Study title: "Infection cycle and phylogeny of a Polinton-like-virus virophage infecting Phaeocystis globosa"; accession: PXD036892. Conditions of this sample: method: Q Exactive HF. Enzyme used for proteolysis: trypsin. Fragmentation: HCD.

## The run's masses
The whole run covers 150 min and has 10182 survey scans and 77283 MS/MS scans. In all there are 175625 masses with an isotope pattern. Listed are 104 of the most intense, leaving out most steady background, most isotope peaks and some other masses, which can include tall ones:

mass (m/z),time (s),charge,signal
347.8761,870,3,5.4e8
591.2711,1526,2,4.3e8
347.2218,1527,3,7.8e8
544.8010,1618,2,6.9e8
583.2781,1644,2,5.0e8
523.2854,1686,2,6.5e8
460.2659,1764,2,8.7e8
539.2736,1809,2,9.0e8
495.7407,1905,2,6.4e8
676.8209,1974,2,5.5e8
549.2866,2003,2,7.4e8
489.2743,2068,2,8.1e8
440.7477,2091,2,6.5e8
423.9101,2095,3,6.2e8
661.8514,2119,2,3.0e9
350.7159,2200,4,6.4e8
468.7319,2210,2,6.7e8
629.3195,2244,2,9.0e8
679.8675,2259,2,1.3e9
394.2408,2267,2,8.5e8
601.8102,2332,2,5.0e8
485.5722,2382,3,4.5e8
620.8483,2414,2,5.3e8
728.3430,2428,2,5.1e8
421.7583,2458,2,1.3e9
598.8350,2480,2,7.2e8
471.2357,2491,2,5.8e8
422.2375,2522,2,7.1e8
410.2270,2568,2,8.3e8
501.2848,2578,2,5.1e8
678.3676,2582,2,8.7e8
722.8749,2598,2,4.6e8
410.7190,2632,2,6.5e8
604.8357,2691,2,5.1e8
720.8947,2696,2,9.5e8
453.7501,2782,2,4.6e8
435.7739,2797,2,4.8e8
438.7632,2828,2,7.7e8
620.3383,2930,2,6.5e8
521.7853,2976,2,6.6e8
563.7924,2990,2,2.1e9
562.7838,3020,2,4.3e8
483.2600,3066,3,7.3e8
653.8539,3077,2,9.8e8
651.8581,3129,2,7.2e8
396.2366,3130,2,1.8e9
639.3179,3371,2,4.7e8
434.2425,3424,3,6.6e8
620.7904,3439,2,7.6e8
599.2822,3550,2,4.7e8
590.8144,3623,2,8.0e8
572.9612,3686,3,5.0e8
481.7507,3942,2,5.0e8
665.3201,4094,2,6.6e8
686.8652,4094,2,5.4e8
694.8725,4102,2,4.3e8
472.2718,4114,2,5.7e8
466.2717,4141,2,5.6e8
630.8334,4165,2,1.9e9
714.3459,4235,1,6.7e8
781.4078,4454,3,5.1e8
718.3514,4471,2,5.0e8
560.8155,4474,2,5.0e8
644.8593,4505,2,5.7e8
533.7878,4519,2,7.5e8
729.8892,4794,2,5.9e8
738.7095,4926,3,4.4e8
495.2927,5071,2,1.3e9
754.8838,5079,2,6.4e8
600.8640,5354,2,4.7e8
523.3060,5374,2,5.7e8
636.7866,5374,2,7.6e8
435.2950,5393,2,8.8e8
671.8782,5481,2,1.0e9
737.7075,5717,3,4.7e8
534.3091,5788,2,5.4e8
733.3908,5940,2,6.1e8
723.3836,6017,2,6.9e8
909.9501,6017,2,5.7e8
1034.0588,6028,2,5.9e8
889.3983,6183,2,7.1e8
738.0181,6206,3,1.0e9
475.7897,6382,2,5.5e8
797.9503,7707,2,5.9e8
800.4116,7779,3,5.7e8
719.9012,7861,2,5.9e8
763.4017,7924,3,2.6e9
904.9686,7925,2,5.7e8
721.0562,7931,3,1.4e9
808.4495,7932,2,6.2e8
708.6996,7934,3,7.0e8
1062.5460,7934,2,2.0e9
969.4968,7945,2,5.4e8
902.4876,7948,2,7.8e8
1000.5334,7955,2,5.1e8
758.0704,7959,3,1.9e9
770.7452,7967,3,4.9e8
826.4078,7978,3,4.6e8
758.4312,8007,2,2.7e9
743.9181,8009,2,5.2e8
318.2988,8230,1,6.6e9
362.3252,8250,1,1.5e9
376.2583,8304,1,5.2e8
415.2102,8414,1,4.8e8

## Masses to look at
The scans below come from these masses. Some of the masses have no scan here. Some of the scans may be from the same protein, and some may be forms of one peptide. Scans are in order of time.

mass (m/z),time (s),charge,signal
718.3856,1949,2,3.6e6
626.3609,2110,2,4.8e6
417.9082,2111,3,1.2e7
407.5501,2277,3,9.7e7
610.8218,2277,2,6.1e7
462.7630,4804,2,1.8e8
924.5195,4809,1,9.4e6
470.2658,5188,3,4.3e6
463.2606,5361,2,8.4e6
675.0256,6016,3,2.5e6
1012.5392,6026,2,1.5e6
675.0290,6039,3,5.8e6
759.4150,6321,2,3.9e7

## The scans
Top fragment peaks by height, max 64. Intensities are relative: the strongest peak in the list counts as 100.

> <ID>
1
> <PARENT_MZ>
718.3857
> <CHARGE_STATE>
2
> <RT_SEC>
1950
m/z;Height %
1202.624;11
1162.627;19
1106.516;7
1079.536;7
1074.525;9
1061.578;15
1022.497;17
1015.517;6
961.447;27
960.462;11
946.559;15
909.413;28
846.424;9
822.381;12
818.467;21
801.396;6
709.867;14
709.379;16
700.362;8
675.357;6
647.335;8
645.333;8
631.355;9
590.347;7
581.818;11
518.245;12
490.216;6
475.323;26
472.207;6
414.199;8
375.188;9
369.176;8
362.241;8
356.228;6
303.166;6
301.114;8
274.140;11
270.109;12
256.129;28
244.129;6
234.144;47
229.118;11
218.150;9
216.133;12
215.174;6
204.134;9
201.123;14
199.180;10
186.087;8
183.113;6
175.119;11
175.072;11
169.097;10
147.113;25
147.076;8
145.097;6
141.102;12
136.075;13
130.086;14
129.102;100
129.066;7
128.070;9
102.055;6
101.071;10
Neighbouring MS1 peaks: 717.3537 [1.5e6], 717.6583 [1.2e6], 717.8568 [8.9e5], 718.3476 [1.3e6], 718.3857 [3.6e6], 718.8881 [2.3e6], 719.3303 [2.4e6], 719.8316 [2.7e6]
Possible identities: unknown

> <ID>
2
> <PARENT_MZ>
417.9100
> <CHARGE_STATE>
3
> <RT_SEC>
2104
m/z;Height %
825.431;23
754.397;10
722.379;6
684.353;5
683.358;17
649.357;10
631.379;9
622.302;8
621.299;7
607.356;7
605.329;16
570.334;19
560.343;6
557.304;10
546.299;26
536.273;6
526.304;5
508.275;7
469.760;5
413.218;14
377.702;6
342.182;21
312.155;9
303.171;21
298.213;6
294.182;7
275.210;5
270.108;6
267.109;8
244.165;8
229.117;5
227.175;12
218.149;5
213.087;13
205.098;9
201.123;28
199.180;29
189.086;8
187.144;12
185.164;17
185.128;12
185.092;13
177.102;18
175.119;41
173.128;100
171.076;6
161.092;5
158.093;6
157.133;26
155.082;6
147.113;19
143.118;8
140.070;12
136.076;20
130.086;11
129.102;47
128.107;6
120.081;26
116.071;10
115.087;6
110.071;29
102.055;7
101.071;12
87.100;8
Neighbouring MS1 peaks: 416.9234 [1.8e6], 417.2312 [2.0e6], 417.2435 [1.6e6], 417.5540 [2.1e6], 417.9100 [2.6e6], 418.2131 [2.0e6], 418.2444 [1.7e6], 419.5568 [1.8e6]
Possible identities:
1) TVLIAAHGNSIR | 99%
Source protein: phosphoglycerate mutase (2,3-diphosphoglycerate-dependent) (PANT1444_LOCUS13684, A0A7S0EZ83, Phaeocystis antarctica)
Annotated peaks:
mz,ion
173.13,a2
175.12,y1
110.07,imm. H
201.12,b2
546.30,y5
825.43,y8
342.18,y6²⁺
683.36,y6
413.22,y8²⁺
754.40,y7
298.21,internal LIA
377.70,y7²⁺
158.09,y1-NH3
526.30,y10²⁺
469.76,y9²⁺

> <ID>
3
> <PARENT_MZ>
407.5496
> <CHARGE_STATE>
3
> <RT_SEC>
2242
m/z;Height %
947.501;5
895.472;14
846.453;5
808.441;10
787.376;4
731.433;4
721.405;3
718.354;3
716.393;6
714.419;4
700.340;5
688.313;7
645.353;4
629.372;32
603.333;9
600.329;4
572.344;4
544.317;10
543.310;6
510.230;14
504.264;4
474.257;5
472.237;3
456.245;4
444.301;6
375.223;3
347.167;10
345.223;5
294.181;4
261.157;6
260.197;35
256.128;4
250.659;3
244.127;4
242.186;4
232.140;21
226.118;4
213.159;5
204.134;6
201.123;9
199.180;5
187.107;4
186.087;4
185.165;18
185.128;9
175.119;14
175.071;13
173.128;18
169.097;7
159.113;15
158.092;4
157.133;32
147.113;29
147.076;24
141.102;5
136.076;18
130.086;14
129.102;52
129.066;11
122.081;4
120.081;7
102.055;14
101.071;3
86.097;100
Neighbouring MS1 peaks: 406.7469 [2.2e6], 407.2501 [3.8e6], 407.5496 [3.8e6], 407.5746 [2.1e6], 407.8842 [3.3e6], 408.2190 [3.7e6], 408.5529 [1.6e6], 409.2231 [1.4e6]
Possible identities: none found

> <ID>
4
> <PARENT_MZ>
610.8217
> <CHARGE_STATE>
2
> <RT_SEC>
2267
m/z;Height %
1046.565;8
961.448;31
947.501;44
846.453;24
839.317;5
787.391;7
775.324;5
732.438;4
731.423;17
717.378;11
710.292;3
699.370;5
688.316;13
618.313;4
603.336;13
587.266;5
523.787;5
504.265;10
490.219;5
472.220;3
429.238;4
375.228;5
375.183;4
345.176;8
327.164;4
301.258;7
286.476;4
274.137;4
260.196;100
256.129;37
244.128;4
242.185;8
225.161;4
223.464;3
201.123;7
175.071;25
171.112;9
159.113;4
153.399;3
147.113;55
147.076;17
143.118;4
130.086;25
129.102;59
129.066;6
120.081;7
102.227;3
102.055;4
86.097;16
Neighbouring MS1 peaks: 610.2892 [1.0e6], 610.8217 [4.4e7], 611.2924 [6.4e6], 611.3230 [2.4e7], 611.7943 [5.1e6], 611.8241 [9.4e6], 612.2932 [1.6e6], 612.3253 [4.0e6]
Possible identities: none found

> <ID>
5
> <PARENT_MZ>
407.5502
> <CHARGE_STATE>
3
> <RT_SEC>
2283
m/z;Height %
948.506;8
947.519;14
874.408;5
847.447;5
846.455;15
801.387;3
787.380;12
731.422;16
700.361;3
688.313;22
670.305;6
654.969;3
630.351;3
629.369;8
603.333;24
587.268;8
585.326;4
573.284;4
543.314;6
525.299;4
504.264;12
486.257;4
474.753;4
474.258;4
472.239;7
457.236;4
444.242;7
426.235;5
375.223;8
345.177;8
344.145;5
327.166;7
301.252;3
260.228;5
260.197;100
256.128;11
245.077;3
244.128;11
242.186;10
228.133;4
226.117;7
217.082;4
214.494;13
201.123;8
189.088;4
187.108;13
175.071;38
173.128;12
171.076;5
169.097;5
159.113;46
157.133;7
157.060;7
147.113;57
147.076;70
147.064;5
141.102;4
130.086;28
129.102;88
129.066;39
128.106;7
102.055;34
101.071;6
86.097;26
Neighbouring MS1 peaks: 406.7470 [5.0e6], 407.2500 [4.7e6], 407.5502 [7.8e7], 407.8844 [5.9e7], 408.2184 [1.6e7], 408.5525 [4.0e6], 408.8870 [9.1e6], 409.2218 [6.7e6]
Possible identities: not identified

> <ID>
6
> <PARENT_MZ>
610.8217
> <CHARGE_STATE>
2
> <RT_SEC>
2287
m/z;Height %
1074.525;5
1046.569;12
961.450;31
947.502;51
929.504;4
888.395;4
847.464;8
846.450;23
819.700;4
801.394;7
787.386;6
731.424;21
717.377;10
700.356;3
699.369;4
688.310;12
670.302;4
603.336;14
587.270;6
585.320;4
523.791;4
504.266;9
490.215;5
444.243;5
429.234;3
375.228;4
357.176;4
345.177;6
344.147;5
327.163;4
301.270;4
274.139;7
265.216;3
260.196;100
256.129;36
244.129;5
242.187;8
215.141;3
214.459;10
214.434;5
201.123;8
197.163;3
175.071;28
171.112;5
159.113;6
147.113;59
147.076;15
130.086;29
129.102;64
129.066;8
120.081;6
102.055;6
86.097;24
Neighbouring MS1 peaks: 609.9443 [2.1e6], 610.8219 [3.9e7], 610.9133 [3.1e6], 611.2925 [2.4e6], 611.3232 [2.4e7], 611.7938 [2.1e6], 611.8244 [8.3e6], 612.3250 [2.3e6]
Possible identities: no reliable match

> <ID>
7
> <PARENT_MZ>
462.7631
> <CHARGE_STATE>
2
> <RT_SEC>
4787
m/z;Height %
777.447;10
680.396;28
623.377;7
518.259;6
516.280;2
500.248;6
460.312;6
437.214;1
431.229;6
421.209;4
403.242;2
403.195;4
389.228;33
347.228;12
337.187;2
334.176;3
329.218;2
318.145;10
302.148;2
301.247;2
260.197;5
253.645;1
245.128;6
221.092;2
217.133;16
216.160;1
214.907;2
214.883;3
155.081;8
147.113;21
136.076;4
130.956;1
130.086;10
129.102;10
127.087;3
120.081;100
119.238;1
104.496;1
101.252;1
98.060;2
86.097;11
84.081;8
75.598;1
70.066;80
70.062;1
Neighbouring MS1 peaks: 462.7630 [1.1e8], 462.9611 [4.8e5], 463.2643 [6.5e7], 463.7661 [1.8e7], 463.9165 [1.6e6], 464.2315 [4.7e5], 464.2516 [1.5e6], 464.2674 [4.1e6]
Possible identities:
1) FPGYLSIK | 99%
Source protein: Chlorophyll a-b binding protein, chloroplastic (PANT1444_LOCUS9090, A0A7S0EI72, Phaeocystis antarctica)
Annotated peaks:
mz,ion
120.08,imm. F
70.07,imm. P
389.23,y7²⁺
680.40,y6
147.11,y1
217.13,a2
347.23,y3
86.10,imm. L/I
129.10,y1-H2O
318.15,internal PGY
777.45,y7
130.09,y1-NH3
155.08,internal PG
84.08,imm. K-NH3
623.38,y5
460.31,y4
518.26,internal PGYLS
245.13,b2
431.23,internal PGYL
260.20,y2
421.21,internal GYLS
136.08,imm. Y
334.18,internal GYL
127.09,internal PG-CO
302.15,b3
329.22,y3-H2O
221.09,internal GY

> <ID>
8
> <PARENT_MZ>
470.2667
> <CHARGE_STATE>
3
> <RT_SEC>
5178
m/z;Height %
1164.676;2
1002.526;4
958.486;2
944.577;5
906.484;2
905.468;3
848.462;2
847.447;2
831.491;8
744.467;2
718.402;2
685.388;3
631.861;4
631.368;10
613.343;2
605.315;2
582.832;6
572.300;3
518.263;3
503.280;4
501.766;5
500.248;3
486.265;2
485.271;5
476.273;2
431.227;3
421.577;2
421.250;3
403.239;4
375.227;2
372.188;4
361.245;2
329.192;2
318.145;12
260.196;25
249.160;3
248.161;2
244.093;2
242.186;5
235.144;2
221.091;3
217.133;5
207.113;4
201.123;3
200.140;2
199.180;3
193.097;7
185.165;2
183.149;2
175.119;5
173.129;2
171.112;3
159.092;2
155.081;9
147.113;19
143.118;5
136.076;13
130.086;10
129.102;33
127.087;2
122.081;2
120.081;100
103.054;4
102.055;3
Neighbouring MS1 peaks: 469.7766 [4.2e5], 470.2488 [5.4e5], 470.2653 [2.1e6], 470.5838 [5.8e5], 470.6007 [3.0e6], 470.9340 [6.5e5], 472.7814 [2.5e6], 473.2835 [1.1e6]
Compared with scan 7, this peptide measures about 484.27 Da heavier. Recurring here: scan 7's y1 and y2. Moved by the same mass: that scan's y3 to 831.49 (y7 here), y4 to 944.58 (y8 here), y6 to 1164.68 (y10 here).
Possible identities:
1) FPGYLSIKQDLK | 99%
Source protein: Chlorophyll a-b binding protein, chloroplastic (PANT1444_LOCUS9090, A0A7S0EI72, Phaeocystis antarctica)
Annotated peaks:
mz,ion
120.08,imm. F
129.10,y1-H2O
260.20,y2
147.11,y1
136.08,imm. Y
318.15,internal PGY
631.37,y5
130.09,y1-NH3
155.08,internal PG
831.49,y7
193.10,internal GY-CO
582.83,y10²⁺
217.13,a2
485.27,y4-H2O
242.19,y2-H2O
944.58,y8
503.28,y4
372.19,internal KQD
221.09,internal GY
201.12,internal LS
431.23,internal PGYL
518.26,internal PGYLS
744.47,y6
244.09,internal QD
127.09,internal PG-CO
486.27,y4-NH3
375.23,y3
173.13,internal LS-CO
1164.68,y10

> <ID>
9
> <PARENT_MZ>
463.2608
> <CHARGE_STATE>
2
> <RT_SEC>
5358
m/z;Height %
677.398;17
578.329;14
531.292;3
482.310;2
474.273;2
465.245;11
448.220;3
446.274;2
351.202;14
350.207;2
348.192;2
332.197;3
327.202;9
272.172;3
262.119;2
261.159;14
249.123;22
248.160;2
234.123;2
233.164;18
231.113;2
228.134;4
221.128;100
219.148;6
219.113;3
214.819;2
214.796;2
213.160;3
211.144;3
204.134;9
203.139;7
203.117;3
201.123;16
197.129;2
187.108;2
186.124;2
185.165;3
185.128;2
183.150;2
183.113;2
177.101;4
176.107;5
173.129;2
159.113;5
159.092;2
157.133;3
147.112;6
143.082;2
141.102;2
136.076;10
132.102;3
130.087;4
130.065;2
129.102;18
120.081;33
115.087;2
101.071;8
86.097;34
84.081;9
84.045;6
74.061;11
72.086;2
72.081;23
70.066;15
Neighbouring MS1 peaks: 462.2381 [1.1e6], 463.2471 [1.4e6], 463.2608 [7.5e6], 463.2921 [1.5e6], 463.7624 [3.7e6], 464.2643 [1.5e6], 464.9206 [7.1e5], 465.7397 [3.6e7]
Possible identities:
1) TFVLNFGK | 99%
Source protein: Uncharacterized protein (PANT1444_LOCUS7930, A0A7S0EG51, Phaeocystis antarctica)
Annotated peaks:
mz,ion
221.13,a2
86.10,imm. L/I
120.08,imm. F
72.08,imm. V
249.12,b2
129.10,y1-H2O
677.40,y6
578.33,y5
351.20,y3
74.06,a1
465.25,y4
204.13,y2
84.08,imm. K-NH3
327.20,internal VLN
147.11,y1
130.09,y1-NH3
228.13,internal LN
213.16,internal VL
448.22,y4-NH3
185.17,internal VL-CO
187.11,y2-NH3
234.12,internal NF-CO
262.12,internal NF
348.19,b3
474.27,internal FVLN
231.11,b2-H2O
186.12,y2-H2O

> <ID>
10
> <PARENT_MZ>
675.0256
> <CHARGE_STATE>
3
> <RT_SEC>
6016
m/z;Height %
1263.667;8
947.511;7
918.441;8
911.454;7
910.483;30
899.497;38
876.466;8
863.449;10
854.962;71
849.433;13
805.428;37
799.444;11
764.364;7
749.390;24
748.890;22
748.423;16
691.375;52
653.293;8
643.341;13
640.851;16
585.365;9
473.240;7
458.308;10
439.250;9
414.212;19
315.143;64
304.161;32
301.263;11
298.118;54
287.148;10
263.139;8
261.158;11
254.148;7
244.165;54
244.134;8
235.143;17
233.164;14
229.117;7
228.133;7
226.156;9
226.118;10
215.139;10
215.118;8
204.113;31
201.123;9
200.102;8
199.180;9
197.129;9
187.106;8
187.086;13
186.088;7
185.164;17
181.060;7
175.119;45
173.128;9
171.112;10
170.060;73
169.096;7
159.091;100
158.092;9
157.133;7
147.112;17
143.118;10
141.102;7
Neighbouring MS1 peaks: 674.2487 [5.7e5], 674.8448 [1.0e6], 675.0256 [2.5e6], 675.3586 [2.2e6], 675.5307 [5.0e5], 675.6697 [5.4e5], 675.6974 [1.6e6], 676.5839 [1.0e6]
Possible identities:
1) VYDKTLELNAQYDLLPK | 90%
Source protein: Uncharacterized protein (PANT1444_LOCUS11666, A0A7S0HRC1, Phaeocystis antarctica)
Annotated peaks:
mz,ion
244.17,y2
304.16,b5²⁺
235.14,a2
147.11,y1
748.42,y6
643.34,y11-H2O²⁺
849.43,b7
226.16,y2-H2O
585.37,y5
263.14,b2
876.47,y7
947.51,y8

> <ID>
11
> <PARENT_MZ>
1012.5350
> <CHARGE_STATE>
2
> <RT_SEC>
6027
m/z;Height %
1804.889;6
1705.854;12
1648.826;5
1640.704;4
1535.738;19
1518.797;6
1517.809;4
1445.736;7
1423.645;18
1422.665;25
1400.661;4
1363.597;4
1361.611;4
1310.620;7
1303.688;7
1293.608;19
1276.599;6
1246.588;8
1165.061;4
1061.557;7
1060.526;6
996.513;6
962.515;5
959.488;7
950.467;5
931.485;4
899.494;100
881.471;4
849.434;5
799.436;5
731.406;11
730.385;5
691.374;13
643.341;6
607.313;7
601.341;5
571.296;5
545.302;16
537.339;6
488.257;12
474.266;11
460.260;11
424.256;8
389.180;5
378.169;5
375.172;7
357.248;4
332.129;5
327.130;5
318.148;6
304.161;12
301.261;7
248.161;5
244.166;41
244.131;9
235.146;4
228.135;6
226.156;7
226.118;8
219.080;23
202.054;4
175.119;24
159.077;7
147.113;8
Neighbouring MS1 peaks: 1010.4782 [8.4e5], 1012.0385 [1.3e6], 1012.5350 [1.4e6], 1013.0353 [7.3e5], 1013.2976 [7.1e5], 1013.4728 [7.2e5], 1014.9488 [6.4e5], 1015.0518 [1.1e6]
Possible identities:
1) VYDKTLELNAQYDLLPK with an M+1 precursor | 70%
2) VYDKTLELN(deam)AQYDLLPK | 15%
3) anything else | 15%
Either deamidation, or the instrument picked a heavier isotope.
Source protein: Uncharacterized protein (PANT1444_LOCUS11666, A0A7S0HRC1, Phaeocystis antarctica)
Annotated peaks for the first candidate:
mz,ion
244.17,y2
1535.74,b13-H2O
488.26,b4-H2O
474.27,y8²⁺
731.41,y6-NH3
147.11,y1
1303.69,y11
1061.56,y9
226.16,y2-H2O
607.31,b5
643.34,y11-H2O²⁺
962.52,b8
378.17,b3
1648.83,b14-H2O
849.43,b7
1517.81,y13
357.25,y3
235.15,a2
881.47,b15-H2O²⁺

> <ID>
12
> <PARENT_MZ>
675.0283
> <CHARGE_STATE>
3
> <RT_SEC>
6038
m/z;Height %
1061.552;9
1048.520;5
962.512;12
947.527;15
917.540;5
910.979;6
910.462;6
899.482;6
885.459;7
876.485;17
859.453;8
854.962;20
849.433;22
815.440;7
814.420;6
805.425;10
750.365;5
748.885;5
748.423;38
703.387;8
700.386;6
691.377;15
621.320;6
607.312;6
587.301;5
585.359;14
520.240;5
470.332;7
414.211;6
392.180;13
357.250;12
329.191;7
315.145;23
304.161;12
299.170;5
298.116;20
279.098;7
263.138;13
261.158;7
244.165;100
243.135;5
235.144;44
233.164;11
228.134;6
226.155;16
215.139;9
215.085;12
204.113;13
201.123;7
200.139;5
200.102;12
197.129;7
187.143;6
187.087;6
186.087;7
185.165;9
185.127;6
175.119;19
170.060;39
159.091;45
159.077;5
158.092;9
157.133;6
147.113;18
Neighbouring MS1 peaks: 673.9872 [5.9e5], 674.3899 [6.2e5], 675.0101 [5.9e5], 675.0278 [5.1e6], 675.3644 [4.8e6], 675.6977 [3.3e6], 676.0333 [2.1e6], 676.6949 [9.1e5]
The same precursor as scan 10 and at about the same time. The peaks in common include scan 10's b5²⁺, b7, y1, y2, y5, y6, y7 and y8.
Possible identities:
1) VYDKTLELNAQYDLLPK | 99%
Source protein: Uncharacterized protein (PANT1444_LOCUS11666, A0A7S0HRC1, Phaeocystis antarctica)
Annotated peaks:
mz,ion
244.17,y2
235.14,a2
748.42,y6
849.43,b7
147.11,y1
876.49,y7
226.16,y2-H2O
947.53,y8
585.36,y5
263.14,b2
392.18,internal YDL
304.16,b5²⁺
962.51,b8
200.10,internal AQ
357.25,y3
215.14,internal TL
158.09,internal NA-CO
1061.55,y9
859.45,y7-NH3
470.33,y4
279.10,internal YD
186.09,internal NA
197.13,internal TL-H2O
700.39,y12-NH3²⁺
228.13,internal LN
607.31,b5
187.14,internal TL-CO
520.24,internal QYDL
243.14,internal LE
299.17,internal LNA
200.14,internal LN-CO

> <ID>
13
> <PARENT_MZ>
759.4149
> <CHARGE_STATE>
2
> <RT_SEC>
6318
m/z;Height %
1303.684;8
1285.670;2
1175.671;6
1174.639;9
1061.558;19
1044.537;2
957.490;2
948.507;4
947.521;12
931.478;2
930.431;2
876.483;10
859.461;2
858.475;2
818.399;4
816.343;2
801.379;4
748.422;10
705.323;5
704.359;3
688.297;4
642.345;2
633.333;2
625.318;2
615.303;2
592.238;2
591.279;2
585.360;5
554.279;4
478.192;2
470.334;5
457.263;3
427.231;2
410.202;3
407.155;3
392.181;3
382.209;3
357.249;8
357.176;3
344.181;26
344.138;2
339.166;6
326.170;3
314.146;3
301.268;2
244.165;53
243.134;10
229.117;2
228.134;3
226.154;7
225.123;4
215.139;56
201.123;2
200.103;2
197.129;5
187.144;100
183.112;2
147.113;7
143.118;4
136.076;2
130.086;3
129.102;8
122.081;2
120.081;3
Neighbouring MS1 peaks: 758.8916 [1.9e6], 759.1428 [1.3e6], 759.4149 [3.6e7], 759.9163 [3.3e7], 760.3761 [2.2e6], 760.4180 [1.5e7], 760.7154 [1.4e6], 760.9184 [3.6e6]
Against scan 10, the neutral mass is about 505.24 Da lighter. The peaks in common include that scan's y1, y2, y5, y6, y7 and y8.
Possible identities:
1) TLELNAQYDLLPK | 99%
Source protein: Uncharacterized protein (PANT1444_LOCUS11666, A0A7S0HRC1, Phaeocystis antarctica)
Annotated peaks:
mz,ion
187.14,a2
215.14,b2
244.17,y2
344.18,b3
1061.56,y9
947.52,y8
876.48,y7
748.42,y6
243.13,internal LE
1174.64,y10
357.25,y3
1303.68,y11
129.10,y1-H2O
226.15,y2-H2O
147.11,y1
339.17,internal ELN-H2O
197.13,b2-H2O
585.36,y5
470.33,y4
554.28,b5-NH3
225.12,internal LE-H2O
457.26,b4
407.16,internal QYD
228.13,internal LN
314.15,internal NAQ
130.09,y1-NH3
392.18,internal YDL
357.18,internal ELN
326.17,b3-H2O
136.08,imm. Y
1044.54,y9-NH3
427.23,internal LNAQ
858.48,y7-H2O
201.12,internal DL-CO
642.35,b6
478.19,internal AQYD
200.10,internal AQ
625.32,b6-NH3
859.46,y7-NH3
1285.67,y11-H2O
229.12,internal DL

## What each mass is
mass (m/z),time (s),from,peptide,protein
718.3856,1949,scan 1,no label,-
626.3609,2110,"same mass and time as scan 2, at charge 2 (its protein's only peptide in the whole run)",TVLIAAHGNSIR,"phosphoglycerate mutase (2,3-diphosphoglycerate-dependent) (A0A7S0EZ83) (rests on one peptide)"
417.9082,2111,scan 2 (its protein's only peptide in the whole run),TVLIAAHGNSIR,"phosphoglycerate mutase (2,3-diphosphoglycerate-dependent) (A0A7S0EZ83) (rests on one peptide)"
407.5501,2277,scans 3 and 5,no label,-
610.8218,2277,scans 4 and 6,no label,-
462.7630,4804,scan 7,FPGYLSIK,"Chlorophyll a-b binding protein, chloroplastic (A0A7S0EI72)"
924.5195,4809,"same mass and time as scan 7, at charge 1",FPGYLSIK,"Chlorophyll a-b binding protein, chloroplastic (A0A7S0EI72)"
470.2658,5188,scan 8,FPGYLSIKQDLK,"Chlorophyll a-b binding protein, chloroplastic (A0A7S0EI72)"
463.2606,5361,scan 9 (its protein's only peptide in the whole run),TFVLNFGK,Uncharacterized protein (A0A7S0EG51) (rests on one peptide)
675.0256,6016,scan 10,VYDKTLELNAQYDLLPK,Uncharacterized protein (A0A7S0HRC1)
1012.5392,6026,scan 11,VYDKTLELNAQYDLLPK with an M+1 precursor (uncertain),Uncharacterized protein (A0A7S0HRC1)
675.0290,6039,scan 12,VYDKTLELNAQYDLLPK,Uncharacterized protein (A0A7S0HRC1)
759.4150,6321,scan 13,TLELNAQYDLLPK,Uncharacterized protein (A0A7S0HRC1)

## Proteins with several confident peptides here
- Scans 7 and 8: 2 peptides of Chlorophyll a-b binding protein, chloroplastic (PANT1444_LOCUS9090, A0A7S0EI72, Phaeocystis antarctica). These scans cover residues 23-34 of its 161 residues.
- Scans 10, 11, 12 and 13: 2 peptides of Uncharacterized protein (PANT1444_LOCUS11666, A0A7S0HRC1, Phaeocystis antarctica). These scans cover residues 112-128 of its 190 residues.